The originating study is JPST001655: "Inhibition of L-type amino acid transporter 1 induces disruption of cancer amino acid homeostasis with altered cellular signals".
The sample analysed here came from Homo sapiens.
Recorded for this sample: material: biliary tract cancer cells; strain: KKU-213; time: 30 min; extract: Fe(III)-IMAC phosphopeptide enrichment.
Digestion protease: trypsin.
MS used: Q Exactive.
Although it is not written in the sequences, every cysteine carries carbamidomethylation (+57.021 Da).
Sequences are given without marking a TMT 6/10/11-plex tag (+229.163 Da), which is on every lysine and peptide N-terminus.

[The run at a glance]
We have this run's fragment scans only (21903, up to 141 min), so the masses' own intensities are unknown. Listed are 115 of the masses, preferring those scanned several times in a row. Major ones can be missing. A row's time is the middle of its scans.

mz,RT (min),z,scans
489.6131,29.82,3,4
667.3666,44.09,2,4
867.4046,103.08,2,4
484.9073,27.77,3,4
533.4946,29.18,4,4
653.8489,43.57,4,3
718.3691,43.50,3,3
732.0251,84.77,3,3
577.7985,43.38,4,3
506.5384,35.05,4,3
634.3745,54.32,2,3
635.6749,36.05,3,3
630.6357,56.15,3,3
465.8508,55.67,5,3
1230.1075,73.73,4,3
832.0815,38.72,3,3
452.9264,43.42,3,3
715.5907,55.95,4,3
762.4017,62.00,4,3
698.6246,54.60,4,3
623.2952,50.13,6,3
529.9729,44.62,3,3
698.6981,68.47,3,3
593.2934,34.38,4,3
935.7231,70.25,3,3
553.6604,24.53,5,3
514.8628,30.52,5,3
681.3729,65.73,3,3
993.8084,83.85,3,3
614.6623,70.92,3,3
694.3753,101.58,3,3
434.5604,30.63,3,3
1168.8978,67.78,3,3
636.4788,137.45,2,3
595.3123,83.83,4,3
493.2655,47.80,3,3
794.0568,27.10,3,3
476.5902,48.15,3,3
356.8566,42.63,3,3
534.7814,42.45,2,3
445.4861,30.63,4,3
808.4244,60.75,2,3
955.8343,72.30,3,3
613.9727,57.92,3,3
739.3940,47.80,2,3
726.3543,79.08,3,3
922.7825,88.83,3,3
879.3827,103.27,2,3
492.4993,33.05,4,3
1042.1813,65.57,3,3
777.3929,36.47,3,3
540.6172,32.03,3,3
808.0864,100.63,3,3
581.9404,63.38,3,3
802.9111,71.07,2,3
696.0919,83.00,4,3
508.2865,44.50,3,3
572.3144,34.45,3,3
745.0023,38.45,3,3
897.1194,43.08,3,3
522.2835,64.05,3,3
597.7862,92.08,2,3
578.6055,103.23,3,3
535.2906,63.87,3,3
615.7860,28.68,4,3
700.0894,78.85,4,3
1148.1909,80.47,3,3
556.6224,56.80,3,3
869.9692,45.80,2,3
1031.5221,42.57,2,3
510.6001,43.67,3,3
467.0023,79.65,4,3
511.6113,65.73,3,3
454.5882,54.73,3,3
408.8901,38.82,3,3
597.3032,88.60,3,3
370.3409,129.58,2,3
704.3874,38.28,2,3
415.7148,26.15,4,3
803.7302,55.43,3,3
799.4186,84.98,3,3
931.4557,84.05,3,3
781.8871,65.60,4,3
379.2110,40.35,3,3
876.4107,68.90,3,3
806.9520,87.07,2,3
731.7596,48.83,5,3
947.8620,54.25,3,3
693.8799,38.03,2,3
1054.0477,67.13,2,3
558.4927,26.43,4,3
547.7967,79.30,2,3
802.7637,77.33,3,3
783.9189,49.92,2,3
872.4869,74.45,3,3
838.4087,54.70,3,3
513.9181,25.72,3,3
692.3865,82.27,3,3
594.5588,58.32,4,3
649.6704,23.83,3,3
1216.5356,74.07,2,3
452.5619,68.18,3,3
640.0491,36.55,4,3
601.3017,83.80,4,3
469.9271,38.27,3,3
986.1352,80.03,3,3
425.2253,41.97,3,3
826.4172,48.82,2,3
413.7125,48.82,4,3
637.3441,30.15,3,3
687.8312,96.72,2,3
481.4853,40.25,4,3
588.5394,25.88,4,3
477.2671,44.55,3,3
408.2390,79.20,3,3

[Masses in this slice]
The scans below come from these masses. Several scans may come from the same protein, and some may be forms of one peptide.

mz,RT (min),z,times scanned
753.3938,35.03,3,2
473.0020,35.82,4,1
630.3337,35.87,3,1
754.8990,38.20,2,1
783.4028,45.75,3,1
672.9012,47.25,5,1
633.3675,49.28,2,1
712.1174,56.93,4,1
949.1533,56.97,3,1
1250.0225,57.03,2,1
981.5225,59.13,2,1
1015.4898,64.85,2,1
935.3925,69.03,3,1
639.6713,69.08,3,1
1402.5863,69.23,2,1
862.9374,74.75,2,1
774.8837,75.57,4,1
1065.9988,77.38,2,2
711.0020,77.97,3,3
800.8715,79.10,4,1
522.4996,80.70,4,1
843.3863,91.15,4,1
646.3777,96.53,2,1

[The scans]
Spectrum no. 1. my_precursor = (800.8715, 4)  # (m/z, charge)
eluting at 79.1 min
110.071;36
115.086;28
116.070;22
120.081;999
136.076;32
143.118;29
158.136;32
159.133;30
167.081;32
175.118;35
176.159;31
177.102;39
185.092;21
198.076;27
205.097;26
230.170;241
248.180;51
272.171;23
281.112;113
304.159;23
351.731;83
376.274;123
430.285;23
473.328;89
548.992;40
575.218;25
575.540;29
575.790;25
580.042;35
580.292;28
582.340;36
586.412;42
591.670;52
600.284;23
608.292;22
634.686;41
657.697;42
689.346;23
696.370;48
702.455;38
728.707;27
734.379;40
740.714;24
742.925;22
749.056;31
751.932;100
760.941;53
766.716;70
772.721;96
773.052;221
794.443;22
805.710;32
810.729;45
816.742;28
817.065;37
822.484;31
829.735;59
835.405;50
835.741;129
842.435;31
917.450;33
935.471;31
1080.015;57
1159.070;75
Possible sequences: unassigned

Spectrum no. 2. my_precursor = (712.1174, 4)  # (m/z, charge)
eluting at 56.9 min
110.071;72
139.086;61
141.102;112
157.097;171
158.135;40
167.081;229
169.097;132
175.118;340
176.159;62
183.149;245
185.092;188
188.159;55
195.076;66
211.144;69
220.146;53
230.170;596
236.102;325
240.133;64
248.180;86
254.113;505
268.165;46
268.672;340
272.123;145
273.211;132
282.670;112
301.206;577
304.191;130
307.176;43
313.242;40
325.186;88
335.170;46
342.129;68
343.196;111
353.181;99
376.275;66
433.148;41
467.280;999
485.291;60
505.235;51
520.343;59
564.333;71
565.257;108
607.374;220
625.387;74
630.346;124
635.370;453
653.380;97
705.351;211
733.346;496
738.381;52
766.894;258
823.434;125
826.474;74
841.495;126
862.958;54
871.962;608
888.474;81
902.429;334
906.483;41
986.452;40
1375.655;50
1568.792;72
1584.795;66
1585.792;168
Possible sequences:
* APS[+79.9663]PAPSSVPLGSEKPSNVSQDR | 99%
Protein: Ankyrin repeat domain-containing protein 17 (ANKRD17, O75179)
Fragment assignments: b3-H3PO4 467.28; y14++ 871.96; whole tag 230.17; b1 301.21; int(PSS-H2O) 254.11; b5 733.35; b5-H3PO4 635.37; y1 175.12; y8 902.43; y12++ 766.89; int(PL-CO) 183.15; int(PS-H2O) 167.08; a5 705.35; int(PS) 185.09; int(PS-CO) 157.10; int(PSS) 272.12; int(PA) 169.10; a1 273.21; int(PLGSEK) 841.50; y13++ 823.43; y9++ 630.35; int(PA-CO) 141.10; b3 565.26; int(PAPS) 353.18; b4-H3PO4 564.33; int(PL) 211.14; y14-H2O++ 862.96; y11++ 738.38; y4 505.24; int(PLG) 268.17; b8-H3PO4 906.48; int(PS[+79.9663]PA) 433.15; b8-H2O 986.45

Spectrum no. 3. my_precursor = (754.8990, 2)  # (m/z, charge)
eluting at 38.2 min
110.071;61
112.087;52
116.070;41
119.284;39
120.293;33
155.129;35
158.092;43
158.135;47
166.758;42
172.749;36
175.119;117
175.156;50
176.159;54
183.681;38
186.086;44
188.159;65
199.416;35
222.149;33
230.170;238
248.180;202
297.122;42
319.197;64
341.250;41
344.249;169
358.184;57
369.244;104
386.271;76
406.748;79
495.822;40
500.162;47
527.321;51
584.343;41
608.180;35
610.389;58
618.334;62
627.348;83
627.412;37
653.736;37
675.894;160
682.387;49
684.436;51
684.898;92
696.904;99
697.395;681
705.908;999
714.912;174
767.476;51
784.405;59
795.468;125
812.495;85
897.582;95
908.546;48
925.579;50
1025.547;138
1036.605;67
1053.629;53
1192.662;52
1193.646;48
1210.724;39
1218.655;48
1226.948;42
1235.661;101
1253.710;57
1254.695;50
Possible sequences:
* RLQGQLQGGS[+79.9663]R | 99%
Protein: Conserved oligomeric Golgi complex subunit 5 (COG5, Q9UP83)
Fragment assignments: precursor-H3PO4++ 705.91; whole tag 230.17; y10-H3PO4 1025.55; b5-NH3 795.47; y1 175.12; a6 897.58; b5 812.50; b5++ 406.75; b1 386.27; b7-NH3 1036.61; y8-H3PO4 784.41; b3-NH3 610.39; y4-H3PO4 358.18; b7 1053.63; immonium R-NH3 112.09; b4 684.44; b7++ 527.32; b6 925.58; b6-NH3 908.55; y1-NH3 158.09; b9++ 584.34; b3 627.41

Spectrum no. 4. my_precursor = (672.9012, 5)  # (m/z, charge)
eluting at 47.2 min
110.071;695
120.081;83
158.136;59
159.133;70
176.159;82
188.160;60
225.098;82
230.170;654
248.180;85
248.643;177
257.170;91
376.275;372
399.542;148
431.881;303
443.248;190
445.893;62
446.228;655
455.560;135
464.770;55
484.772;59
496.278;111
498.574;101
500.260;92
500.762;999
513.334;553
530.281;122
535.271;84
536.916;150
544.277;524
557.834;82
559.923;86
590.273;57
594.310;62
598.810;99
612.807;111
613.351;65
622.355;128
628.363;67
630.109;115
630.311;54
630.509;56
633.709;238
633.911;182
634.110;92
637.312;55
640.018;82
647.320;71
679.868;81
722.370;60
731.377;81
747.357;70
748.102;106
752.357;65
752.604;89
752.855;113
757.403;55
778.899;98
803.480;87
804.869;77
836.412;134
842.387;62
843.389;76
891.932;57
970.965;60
Possible sequences: no peptide assigned

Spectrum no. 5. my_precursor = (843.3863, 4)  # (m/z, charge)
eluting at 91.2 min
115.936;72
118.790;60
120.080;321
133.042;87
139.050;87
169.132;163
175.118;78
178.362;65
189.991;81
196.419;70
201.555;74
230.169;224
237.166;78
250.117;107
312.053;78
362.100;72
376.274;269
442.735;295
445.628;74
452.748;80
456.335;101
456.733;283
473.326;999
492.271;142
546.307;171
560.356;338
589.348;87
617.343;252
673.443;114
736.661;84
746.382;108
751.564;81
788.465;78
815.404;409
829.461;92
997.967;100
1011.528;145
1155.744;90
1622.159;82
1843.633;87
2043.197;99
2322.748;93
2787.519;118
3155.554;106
Possible sequences:
* GSATAES[+79.9663]PVACSN[+0.9840]SCSSFILMDDLSPK | 65%
* GSATAES[+79.9663]PVACSNSCSSFILMDDLSPK as its M+1 isotope | 25%
Protein: PABIR family member 2 (PABIR2, Q7Z309)
Fragment assignments (top candidate): y2 473.33; b7-H3PO4 815.40; y3 560.36; immonium F 120.08; y1 376.27; b5 617.34; whole tag 230.17; b4 546.31; b9-H3PO4 1011.53; y4 673.44; b6 746.38; immonium C(cam) 133.04; a5 589.35; y5 788.47; y2++ 237.17; int(MDD) 362.10

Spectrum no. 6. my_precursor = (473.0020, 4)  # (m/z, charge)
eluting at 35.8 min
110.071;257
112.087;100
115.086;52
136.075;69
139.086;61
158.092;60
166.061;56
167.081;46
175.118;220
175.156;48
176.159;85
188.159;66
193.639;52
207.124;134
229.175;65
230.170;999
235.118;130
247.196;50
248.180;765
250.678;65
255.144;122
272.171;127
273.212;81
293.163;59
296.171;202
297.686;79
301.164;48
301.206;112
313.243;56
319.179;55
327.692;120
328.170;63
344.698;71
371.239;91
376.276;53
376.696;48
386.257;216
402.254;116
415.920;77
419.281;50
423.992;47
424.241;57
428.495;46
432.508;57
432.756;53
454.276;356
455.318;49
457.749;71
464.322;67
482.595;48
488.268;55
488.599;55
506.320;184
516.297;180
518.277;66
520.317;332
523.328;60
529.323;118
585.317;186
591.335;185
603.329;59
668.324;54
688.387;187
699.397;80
Possible sequences:
* ATNS[+79.9663]PKPHM[+15.9949]VPR | 99%
Protein: Ankyrin repeat domain-containing protein 17 (ANKRD17, O75179)
Fragment assignments: whole tag 230.17; y4-CH4SO 454.28; b6-H3PO4++ 520.32; immonium H 110.07; y1 175.12; y5-CH4SO++ 296.17; y6-CH4SO 688.39; b4-H3PO4 585.32; y5-CH4SO 591.34; b3 516.30; y2 272.17; y2-NH3 255.14; b2 402.25; b1 301.21; immonium R-NH3 112.09; y3 371.24; a1 273.21; y6-CH4SO++ 344.70; y4 518.28; y5++ 328.17; y1-NH3 158.09; y6++ 376.70

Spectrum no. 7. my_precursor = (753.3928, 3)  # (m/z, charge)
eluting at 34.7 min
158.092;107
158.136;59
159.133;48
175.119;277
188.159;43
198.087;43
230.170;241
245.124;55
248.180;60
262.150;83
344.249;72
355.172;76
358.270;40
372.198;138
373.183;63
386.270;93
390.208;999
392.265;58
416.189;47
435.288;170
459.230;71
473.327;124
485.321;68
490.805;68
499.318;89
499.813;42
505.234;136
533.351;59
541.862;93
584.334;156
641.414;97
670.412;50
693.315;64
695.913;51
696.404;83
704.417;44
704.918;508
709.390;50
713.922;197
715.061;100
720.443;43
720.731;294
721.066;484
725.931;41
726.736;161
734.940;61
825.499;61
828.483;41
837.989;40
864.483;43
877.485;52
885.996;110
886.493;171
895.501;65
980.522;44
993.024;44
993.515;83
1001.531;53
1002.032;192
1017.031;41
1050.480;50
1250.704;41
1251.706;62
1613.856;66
Possible sequences:
* RKGSQITQQST[+79.9663]N[+0.9840]QSR | 40%
* RKGS[+79.9663]QITQQSTNQSR as its M+1 isotope | 15%
* none of these | 45%
Protein: Cyclin-dependent kinase 9 (CDK9, P50750), if the peptide is right
Fragment assignments (top candidate): y3 390.21; precursor-H3PO4+++ isotope 721.07; precursor-H3PO4+++ 720.73; y1 175.12; whole tag 230.17; b12-H3PO4++ isotope 886.49; b4-H2O++ 435.29; y3-H2O 372.20; y4 505.23; b12-H3PO4++ 886.00; y1-NH3 158.09; b1 386.27; b5-H2O++ 499.32; y2 262.15; y3-NH3 373.18; b9-NH3++ 734.94; b3-NH3++ 392.27; y2-NH3 245.12; b8-H2O++ 670.41; b5-NH3++ 499.81; b11-H3PO4++ 828.48

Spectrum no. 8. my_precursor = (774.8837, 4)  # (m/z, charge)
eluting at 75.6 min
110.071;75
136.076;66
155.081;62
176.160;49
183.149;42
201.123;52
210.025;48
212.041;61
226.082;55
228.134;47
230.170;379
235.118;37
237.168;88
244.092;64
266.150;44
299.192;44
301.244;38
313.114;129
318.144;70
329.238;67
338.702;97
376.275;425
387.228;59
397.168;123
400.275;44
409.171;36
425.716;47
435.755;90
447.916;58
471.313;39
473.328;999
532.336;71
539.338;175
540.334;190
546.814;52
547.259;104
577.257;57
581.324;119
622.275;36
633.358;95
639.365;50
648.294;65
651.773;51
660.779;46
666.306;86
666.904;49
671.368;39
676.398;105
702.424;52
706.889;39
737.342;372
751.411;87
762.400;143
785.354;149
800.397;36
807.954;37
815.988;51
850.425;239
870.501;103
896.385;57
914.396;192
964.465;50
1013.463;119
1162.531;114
Possible sequences:
* VAAS[+79.9663]PKS[+79.9663]PTAALNES[+79.9663]LVECPK | 95%
Protein: Centrosomal protein of 55 kDa (CEP55, Q53EZ4)
Fragment assignments: y2 473.33; y1 376.28; whole tag 230.17; b4-H3PO4 540.33; y4 762.40; b7-H3PO4++ 581.32; y3 633.36; y2++ 237.17; b11-H3PO4++ 751.41; b1 329.24; b6++ 546.81; b2 400.28; b3 471.31; a1 301.24; b12-H3PO4++ 807.95; b11++ 800.40

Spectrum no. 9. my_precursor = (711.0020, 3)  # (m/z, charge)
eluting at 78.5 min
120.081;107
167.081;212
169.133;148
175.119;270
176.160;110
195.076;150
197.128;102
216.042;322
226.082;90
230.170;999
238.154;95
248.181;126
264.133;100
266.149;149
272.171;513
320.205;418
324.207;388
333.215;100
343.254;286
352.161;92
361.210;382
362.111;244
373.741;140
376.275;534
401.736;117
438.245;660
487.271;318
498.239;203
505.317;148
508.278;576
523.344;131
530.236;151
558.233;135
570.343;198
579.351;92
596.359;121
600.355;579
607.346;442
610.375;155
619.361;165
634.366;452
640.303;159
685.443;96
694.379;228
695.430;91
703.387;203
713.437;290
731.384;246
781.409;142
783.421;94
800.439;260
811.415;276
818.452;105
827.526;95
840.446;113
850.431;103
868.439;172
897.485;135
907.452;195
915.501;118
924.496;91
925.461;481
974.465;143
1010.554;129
Possible sequences:
* MFVSSSGLPPS[+79.9663]PVPS[+79.9663]PR | 98%
Protein: PABIR family member 2 (PABIR2, Q7Z309)
Fragment assignments: whole tag 230.17; y4-H3PO4 438.25; b2 508.28; y2 272.17; b7 925.46; y6-H3PO4 634.37; b3 607.35; b1 361.21; y1 175.12; int(PPS[+79.9663]) 362.11; b4 694.38; y9-H3PO4++ 498.24; b7-H2O 907.45; b6 868.44; b5 781.41; int(PPS[+79.9663]PV) 558.23; a6 840.45; immonium F 120.08; b6-H2O 850.43; a1 333.22; a3 579.35

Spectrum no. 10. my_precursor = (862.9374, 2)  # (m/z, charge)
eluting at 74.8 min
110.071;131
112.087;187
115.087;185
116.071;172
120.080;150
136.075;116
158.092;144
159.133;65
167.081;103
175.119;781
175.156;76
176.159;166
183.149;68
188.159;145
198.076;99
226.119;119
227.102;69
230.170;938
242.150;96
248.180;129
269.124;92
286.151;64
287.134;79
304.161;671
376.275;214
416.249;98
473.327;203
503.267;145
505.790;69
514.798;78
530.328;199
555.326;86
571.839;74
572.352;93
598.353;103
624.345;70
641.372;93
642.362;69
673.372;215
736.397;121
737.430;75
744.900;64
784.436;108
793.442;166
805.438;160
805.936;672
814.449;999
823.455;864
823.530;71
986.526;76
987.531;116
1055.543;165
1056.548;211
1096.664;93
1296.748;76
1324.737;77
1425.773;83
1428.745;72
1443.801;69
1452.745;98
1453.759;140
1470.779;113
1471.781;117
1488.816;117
Possible sequences:
* WRS[+79.9663]LQQLAEER | 99%
Protein: Spectrin alpha chain, non-erythrocytic 1 (SPTAN1, Q13813)
Fragment assignments: whole tag 230.17; y1 175.12; y2 304.16; y9-H3PO4 isotope 1056.55; immonium R-NH3 112.09; y9-H3PO4 1055.54; y1-NH3 158.09; b1 416.25; b3-H3PO4 641.37; b2 572.35; b2-NH3 555.33; y2-NH3 287.13; y8 986.53; b6-H3PO4++ 505.79; y2-H2O 286.15

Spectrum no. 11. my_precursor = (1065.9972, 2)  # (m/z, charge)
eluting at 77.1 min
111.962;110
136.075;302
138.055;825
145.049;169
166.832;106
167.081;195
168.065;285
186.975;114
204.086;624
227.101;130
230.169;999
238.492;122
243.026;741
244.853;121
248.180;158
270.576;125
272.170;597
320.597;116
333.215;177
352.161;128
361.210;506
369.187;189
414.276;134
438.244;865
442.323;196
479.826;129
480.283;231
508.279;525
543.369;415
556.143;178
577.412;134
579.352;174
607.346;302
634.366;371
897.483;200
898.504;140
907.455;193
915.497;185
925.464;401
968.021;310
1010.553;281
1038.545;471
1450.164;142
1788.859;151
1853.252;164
Same neutral mass as scan 9, at another charge. The peaks in common include that scan's b1, b2, b3, b7 and y2.
Possible sequences:
* MFVSSSGLPPS[+79.9663]PVPS[+79.9663]PR | 99%
Protein: PABIR family member 2 (PABIR2, Q7Z309)
Fragment assignments: whole tag 230.17; y4-H3PO4 438.24; y2 272.17; b2 508.28; b1 361.21; b8 1038.55; b7 925.46; y6-H3PO4 634.37; b3 607.35; a8 1010.55; a2 480.28; b7-H2O 907.46; a1 333.22; a3 579.35

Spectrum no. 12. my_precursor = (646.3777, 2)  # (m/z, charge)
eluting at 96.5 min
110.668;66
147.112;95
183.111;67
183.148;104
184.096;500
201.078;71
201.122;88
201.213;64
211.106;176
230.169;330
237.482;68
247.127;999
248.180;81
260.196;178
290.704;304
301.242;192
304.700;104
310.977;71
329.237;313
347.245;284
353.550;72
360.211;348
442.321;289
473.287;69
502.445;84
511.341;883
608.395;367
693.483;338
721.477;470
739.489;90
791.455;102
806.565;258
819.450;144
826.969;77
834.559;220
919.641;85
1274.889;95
Possible sequences: no confident match

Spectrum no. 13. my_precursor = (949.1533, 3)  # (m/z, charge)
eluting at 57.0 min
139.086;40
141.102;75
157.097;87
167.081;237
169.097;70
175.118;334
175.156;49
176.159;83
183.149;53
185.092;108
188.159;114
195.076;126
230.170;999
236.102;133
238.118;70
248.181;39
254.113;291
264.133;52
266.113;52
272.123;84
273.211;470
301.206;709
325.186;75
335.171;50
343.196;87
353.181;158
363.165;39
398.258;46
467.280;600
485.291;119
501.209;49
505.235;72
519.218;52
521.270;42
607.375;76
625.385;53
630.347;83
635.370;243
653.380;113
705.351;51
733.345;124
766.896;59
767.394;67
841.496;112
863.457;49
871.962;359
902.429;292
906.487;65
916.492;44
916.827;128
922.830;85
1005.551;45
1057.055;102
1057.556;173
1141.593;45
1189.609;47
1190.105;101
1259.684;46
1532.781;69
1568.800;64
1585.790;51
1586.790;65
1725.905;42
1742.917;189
The same neutral mass as scan 2, at another charge and at about the same time. Shared peaks include scan 2's b1, b5, y1, y4, y8, y9++, y12++ and y14++.
Possible sequences:
* APS[+79.9663]PAPSSVPLGSEKPSNVSQDR | 98%
Protein: Ankyrin repeat domain-containing protein 17 (ANKRD17, O75179)
Fragment assignments: whole tag 230.17; b1 301.21; b3-H3PO4 467.28; a1 273.21; y14++ 871.96; y1 175.12; y8 902.43; int(PSS-H2O) 254.11; b5-H3PO4 635.37; int(PS-H2O) 167.08; y14 1742.92; y18++ isotope 1057.56; int(PAPS) 353.18; precursor-H3PO4+++ isotope 916.83; b5 733.35; int(PLGSEK) 841.50; int(PS) 185.09; y18++ 1057.06; int(PS-CO) 157.10; int(PSS) 272.12; y9++ 630.35; int(PA-CO) 141.10; y4 505.24; int(PA) 169.10; y12 1532.78; y12++ isotope 767.39; b8-H3PO4 906.49; y12++ 766.90; a5 705.35; y14-NH3++ 863.46; b2 398.26; y9 1259.68; b9-H3PO4 1005.55; precursor-H3PO4+++ 916.49; y14-NH3 1725.91

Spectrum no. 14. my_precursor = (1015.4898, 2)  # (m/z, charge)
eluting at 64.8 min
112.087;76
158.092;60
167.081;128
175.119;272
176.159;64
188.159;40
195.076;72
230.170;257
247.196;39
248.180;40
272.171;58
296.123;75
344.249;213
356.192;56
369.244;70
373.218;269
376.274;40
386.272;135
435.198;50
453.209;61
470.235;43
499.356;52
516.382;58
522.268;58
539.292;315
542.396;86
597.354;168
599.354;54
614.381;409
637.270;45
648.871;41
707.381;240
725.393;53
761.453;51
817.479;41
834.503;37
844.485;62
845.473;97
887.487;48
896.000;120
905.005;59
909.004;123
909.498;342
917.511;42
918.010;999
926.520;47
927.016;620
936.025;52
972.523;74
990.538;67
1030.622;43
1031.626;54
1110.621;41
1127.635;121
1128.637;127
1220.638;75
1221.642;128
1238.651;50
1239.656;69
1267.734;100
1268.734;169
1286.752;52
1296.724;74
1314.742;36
Possible sequences:
* RIDFT[+79.9663]PVSPAPS[+79.9663]PTR | 75%
* RIDFTPVS[+79.9663]PAPS[+79.9663]PTR | 25%
Protein: PABIR family member 2 (PABIR2, Q7Z309)
Fragment assignments (top candidate): b3 614.38; y5-H3PO4 539.29; y1 175.12; y3 373.22; whole tag 230.17; y7-H3PO4 707.38; b3-NH3 597.35; b1 386.27; b8-H3PO4 isotope 1128.64; b8-H3PO4 1127.64; immonium R-NH3 112.09; y10-H3PO4 990.54; b5-H3PO4 844.49; y1-NH3 158.09; y3-NH3 356.19; b2 499.36; b4 761.45; y5 637.27

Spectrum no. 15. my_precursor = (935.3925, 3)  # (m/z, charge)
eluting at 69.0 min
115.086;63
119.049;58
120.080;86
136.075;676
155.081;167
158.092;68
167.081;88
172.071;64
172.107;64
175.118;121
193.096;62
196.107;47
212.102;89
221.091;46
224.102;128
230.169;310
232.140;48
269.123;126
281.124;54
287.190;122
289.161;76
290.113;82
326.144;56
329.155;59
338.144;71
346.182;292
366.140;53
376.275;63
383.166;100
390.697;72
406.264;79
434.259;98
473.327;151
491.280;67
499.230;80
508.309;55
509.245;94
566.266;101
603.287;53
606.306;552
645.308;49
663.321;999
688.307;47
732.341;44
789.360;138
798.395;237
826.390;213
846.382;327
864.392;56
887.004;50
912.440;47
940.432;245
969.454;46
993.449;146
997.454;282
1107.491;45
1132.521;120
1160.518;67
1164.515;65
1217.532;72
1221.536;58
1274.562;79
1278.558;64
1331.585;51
Possible sequences:
* GFGDGYNGYGGGPGGGNFGGS[+79.9663]PGYGGGR | 99%
Protein: Heterogeneous nuclear ribonucleoproteins A2/B1 (HNRNPA2B1, P22626)
Fragment assignments: b5 663.32; immonium Y 136.08; b4 606.31; y10-H3PO4 846.38; whole tag 230.17; y4 346.18; b8 997.45; b7 940.43; a6 798.40; b6 826.39; int(GP) 155.08; y11-H3PO4 993.45; y9-H3PO4 789.36; int(GGGP) 269.12; b1 287.19; y1 175.12; a9 1132.52; y6 566.27; int(PGGGN) 383.17; b2 434.26; y5 509.25; int(GGP) 212.10; immonium F 120.08; b11 1274.56; a2 406.26; y3 289.16; b10 1217.53; y1-NH3 158.09; b3 491.28; b9 1160.52; y13-H3PO4 1164.52; y15-H3PO4 1278.56; int(NG) 172.07; int(GY-CO) 193.10; y4-NH3 329.16; y14-H3PO4 1221.54; b12 1331.59; y2 232.14; a7 912.44; y16-H3PO4++ 688.31; int(GY) 221.09; a8 969.45; y12-H3PO4 1107.49; y8-H3PO4 732.34

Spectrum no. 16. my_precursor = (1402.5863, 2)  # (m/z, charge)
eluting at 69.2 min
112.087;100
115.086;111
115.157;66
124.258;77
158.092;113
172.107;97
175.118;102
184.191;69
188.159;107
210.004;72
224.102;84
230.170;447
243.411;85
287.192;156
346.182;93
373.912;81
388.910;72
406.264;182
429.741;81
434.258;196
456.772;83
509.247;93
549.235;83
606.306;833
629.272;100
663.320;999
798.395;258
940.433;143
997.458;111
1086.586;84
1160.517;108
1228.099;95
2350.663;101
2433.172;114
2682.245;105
The same neutral mass as scan 15, in a different charge state and at about the same time. Shared peaks include that scan's b2, b4, b7, b8, b9, y1, y4 and y5.
Possible sequences:
* GFGDGYNGYGGGPGGGNFGGS[+79.9663]PGYGGGR | 90%
Protein: Heterogeneous nuclear ribonucleoproteins A2/B1 (HNRNPA2B1, P22626)
Fragment assignments: b4 606.31; whole tag 230.17; b2 434.26; a2 406.26; b1 287.19; b7 940.43; y1-NH3 158.09; b8 997.46; b9 1160.52; y1 175.12; immonium R-NH3 112.09; y5 509.25; y4 346.18; y6-NH3 549.24

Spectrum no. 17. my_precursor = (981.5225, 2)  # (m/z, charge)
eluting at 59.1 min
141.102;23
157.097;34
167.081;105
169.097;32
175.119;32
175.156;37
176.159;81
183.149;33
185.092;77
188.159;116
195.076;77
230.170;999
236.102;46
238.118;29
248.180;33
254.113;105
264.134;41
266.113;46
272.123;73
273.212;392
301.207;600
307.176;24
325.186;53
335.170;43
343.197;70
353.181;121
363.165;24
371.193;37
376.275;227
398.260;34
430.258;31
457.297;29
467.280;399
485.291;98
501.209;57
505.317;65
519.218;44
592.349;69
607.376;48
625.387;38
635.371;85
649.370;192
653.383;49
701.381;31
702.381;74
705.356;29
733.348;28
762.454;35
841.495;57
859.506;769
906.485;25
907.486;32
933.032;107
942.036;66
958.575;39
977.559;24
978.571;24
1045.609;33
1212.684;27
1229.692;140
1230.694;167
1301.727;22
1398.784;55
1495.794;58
Compared with scan 13, this peptide measures about 883.41 Da lighter. Recurring here: that scan's b1, b2 and b5. Shifted by that mass: that scan's y9 to 376.28 (y1 here), y12 to 649.37 (y4 here), y14 to 859.51 (y6 here).
Possible sequences:
* APS[+79.9663]PAPSSVPLGSEK | 99%
Protein: Ankyrin repeat domain-containing protein 17 (ANKRD17, O75179)
Fragment assignments: whole tag 230.17; y6 859.51; b1 301.21; b3-H3PO4 467.28; a1 273.21; y1 376.28; y4 649.37; y10 isotope 1230.69; y10 1229.69; int(PAPS) 353.18; int(PSS-H2O) 254.11; int(PS-H2O) 167.08; b5-H3PO4 635.37; int(PS) 185.09; int(PSS) 272.12; y3 592.35; y2 505.32; y6-H2O 841.50; y7 958.58; int(PSSV) 371.19; y5 762.45; int(PS-CO) 157.10; b2 398.26; y8 1045.61; int(PA) 169.10; a5 705.36; b5 733.35; b8-H3PO4 906.49; int(PA-CO) 141.10

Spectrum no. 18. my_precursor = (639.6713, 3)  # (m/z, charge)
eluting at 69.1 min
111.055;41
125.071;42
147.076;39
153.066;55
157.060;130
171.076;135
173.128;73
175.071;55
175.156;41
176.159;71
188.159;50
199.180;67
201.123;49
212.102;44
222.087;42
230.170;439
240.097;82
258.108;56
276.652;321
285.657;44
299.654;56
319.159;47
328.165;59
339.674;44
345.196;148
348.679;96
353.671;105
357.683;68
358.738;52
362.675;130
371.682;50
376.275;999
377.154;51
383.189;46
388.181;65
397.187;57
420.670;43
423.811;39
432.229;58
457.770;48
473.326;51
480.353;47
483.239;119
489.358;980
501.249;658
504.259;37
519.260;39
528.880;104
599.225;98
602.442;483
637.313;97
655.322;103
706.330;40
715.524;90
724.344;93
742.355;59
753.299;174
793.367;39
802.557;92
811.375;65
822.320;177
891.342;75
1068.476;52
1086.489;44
Possible sequences:
* DSS[+79.9663]PGSSSTSLLIK | 98%
Protein: M-phase phosphoprotein 9 (MPHOSPH9, Q99550)
Fragment assignments: y1 376.28; y2 489.36; b3-H3PO4 501.25; y3 602.44; whole tag 230.17; b6-H2O 822.32; b5 753.30; b1 345.20; int(SS-H2O) 157.06; b5-H3PO4 655.32; b3 599.23; y5 802.56; y4 715.52; int(SL-CO) 173.13; b6-H3PO4 742.36; b2 432.23; int(SS) 175.07; int(SL) 201.12; int(SS-CO) 147.08

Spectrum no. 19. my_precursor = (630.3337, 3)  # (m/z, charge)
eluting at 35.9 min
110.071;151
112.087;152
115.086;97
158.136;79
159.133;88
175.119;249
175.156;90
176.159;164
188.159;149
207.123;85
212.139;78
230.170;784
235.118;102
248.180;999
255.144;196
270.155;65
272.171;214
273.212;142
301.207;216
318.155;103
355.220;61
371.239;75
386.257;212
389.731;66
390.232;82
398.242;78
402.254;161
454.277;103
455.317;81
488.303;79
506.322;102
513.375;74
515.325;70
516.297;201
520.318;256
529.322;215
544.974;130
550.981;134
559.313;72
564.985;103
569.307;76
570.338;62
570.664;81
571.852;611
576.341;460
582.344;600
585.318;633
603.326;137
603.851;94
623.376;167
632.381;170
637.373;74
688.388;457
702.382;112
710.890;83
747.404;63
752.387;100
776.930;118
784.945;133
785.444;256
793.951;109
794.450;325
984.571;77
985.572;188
The same neutral mass as scan 6, at another charge and at about the same time. Shared peaks include scan 6's b1, b2, b3, y1, y2 and y3.
Possible sequences:
* ATNS[+79.9663]PKPHM[+15.9949]VPR | 99%
Protein: Ankyrin repeat domain-containing protein 17 (ANKRD17, O75179)
Fragment assignments: whole tag 230.17; b4-H3PO4 585.32; y8-CH4SO++ 571.85; y6-CH4SO 688.39; b6-H3PO4++ 520.32; y1 175.12; b1 301.21; y2 272.17; b3 516.30; y2-NH3 255.14; b2 402.25; immonium R-NH3 112.09; immonium H 110.07; a1 273.21; y4-CH4SO 454.28; y6 752.39; y8++ 603.85; b9-H3PO4++ 710.89; a3 488.30; b6++ 569.31; y3 371.24; b8-H3PO4++ 637.37

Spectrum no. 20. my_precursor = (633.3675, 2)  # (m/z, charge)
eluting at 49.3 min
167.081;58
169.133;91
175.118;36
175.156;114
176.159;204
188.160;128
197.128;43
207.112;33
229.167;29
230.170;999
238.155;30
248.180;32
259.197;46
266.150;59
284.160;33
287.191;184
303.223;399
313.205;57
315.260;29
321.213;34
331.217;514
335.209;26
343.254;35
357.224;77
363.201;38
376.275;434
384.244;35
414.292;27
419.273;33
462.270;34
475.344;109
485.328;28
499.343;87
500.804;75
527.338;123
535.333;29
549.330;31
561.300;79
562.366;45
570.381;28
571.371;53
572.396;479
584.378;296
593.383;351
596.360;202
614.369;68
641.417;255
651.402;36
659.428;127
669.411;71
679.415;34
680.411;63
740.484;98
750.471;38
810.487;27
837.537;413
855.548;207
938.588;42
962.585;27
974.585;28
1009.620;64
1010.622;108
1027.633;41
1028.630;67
Possible sequences:
* TPVS[+79.9663]PVK | 99%
Protein: Ribosomal protein S6 kinase beta-1 (RPS6KB1, P23443) (or a close relative)
Fragment assignments: whole tag 230.17; b1 331.22; y3 572.40; y1 376.28; y6-H3PO4 837.54; a1 303.22; precursor-H3PO4++ 584.38; y4-H3PO4 641.42; b4-H3PO4 596.36; b3 527.34; y2 475.34; y5-H3PO4 740.48; int(PV-CO) 169.13; a3 499.34; int(PV) 197.13; y4-H3PO4++ 321.21; y6-H3PO4++ 419.27

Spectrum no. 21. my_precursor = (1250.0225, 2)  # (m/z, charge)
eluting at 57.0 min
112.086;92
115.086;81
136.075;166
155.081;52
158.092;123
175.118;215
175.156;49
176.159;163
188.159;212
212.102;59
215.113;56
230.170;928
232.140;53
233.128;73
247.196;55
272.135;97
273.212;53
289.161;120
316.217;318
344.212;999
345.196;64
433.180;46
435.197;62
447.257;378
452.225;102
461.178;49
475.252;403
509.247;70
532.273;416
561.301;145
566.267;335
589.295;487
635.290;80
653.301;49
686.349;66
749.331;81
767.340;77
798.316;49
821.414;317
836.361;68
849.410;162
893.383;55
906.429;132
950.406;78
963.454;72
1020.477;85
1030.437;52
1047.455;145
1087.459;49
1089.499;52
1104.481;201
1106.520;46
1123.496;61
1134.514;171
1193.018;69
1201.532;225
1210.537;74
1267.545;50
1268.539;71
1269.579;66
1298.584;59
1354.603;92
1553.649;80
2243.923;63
Possible sequences:
* NMGGPYGGGNYGPGGS[+79.9663]GGSGGYGGR | 65%
* NMGGPYGGGNYGPGGSGGS[+79.9663]GGYGGR | 35%
Protein: Heterogeneous nuclear ribonucleoproteins A2/B1 (HNRNPA2B1, P22626)
Fragment assignments (top candidate): b1 344.21; whole tag 230.17; b4 589.30; b3 532.27; b2 475.25; a2 447.26; y6 566.27; a1 316.22; a6 821.41; y1 175.12; y14-H3PO4 1104.48; b10 1134.51; immonium Y 136.08; b6 849.41; y13-H3PO4 1047.46; a4 561.30; b7 906.43; y1-NH3 158.09; y3 289.16; y4 452.23; y3-NH3 272.14; immonium R-NH3 112.09; b12 1354.60; b9 1020.48; y9-H2O 749.33; y7-H2O 635.29; y12-H3PO4 950.41; y9 767.34; b8 963.45; y15-H3PO4 isotope 1268.54; y5 509.25; y10-H3PO4 836.36; b5 686.35; y4-NH3 435.20; int(GGP) 212.10; y2-NH3 215.11; y11-H3PO4 893.38; y2 232.14; int(GP) 155.08; y15-H3PO4 1267.55; y7 653.30; a10 1106.52

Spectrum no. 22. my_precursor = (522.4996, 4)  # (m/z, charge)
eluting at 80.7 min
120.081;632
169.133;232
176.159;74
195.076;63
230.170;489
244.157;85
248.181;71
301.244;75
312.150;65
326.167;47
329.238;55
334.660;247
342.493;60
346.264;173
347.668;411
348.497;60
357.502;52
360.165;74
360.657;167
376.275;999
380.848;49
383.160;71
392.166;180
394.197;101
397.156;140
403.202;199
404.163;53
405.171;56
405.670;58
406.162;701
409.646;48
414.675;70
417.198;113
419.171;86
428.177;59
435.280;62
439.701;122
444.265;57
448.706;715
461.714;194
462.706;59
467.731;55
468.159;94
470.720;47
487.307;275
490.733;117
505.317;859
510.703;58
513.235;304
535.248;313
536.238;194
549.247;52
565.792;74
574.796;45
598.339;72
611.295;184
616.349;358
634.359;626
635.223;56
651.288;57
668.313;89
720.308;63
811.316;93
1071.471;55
Possible sequences: no confident match

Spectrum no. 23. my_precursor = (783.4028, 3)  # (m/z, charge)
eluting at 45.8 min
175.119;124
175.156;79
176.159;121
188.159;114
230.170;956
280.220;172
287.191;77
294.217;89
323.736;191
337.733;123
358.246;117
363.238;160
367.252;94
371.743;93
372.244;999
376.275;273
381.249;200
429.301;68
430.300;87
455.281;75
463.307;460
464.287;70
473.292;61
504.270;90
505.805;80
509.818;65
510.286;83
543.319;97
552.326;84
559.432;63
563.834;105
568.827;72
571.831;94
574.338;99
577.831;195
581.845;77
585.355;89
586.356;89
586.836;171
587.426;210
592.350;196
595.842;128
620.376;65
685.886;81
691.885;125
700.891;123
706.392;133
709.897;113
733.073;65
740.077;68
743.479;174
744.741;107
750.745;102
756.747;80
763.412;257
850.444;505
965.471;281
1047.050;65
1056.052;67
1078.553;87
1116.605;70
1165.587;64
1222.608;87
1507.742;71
Possible sequences:
* KSS[+79.9663]PSTGSLDSGNESK | 95%
Protein: Arf-GAP with coiled-coil, ANK repeat and PH domain-containing protein 2 (ACAP2, Q15057)
Fragment assignments: b3-H3PO4++ 372.24; whole tag 230.17; y6 850.44; y2 463.31; y7 965.47; y1 376.28; y5 763.41; b1 587.43; y3 592.35; b3-H3PO4 743.48; b8-H3PO4++ 586.84; y4 706.39; b2++ 337.73; b10-H3PO4++ 700.89; precursor-H3PO4+++ 750.75; y3-H2O 574.34; b7-H3PO4++ 543.32; b5-H2O++ 504.27; b1++ 294.22; y8 1078.55; y10 1222.61; y13 1507.74; b5-H3PO4++ 464.29; y9 1165.59; a1 559.43

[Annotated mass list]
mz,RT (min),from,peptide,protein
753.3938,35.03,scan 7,RKGSQITQQST[+79.9663]N[+0.9840]QSR (only a guess),"CDK9, if the peptide is right"
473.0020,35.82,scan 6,ATNS[+79.9663]PKPHM[+15.9949]VPR,ANKRD17
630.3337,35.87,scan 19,ATNS[+79.9663]PKPHM[+15.9949]VPR,ANKRD17
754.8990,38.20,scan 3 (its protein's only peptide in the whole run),RLQGQLQGGS[+79.9663]R,COG5 (rests on one peptide)
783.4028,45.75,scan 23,KSS[+79.9663]PSTGSLDSGNESK,ACAP2
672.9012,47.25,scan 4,not assigned,-
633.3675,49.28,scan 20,TPVS[+79.9663]PVK,RPS6KB1 (or a close relative)
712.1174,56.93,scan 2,APS[+79.9663]PAPSSVPLGSEKPSNVSQDR,ANKRD17
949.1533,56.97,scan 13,APS[+79.9663]PAPSSVPLGSEKPSNVSQDR,ANKRD17
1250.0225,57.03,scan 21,NMGGPYGGGNYGPGGS[+79.9663]GGSGGYGGR (site uncertain),HNRNPA2B1
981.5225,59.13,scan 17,APS[+79.9663]PAPSSVPLGSEK,ANKRD17
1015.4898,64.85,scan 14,RIDFT[+79.9663]PVSPAPS[+79.9663]PTR (site uncertain),PABIR2
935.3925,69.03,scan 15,GFGDGYNGYGGGPGGGNFGGS[+79.9663]PGYGGGR,HNRNPA2B1
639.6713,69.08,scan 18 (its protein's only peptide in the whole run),DSS[+79.9663]PGSSSTSLLIK,MPHOSPH9 (rests on one peptide)
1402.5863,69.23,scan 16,GFGDGYNGYGGGPGGGNFGGS[+79.9663]PGYGGGR,HNRNPA2B1
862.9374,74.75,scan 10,WRS[+79.9663]LQQLAEER,SPTAN1
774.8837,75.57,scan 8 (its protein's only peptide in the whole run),VAAS[+79.9663]PKS[+79.9663]PTAALNES[+79.9663]LVECPK,CEP55 (rests on one peptide)
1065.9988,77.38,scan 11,MFVSSSGLPPS[+79.9663]PVPS[+79.9663]PR,PABIR2
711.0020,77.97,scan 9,MFVSSSGLPPS[+79.9663]PVPS[+79.9663]PR,PABIR2
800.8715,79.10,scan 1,not assigned,-
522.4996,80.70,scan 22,not assigned,-
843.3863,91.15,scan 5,GSATAES[+79.9663]PVACSN[+0.9840]SCSSFILMDDLSPK (uncertain),PABIR2
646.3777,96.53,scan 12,not assigned,-

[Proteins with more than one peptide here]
- Scans 2, 6, 13, 17 and 19: 3 peptides of Ankyrin repeat domain-containing protein 17 (ANKRD17, O75179). These scans cover residues 1937-1948 and 2399-2421 of its 2603 residues.
- Scans 5, 9, 11 and 14: 3 peptides of PABIR family member 2 (PABIR2, Q7Z309). These scans cover residues 108-122, 127-143 and 221-247 of its 247 residues.
- Scans 15, 16 and 21: 2 peptides of Heterogeneous nuclear ribonucleoproteins A2/B1 (HNRNPA2B1, P22626). These scans cover residues 239-266 and 326-350 of its 353 residues.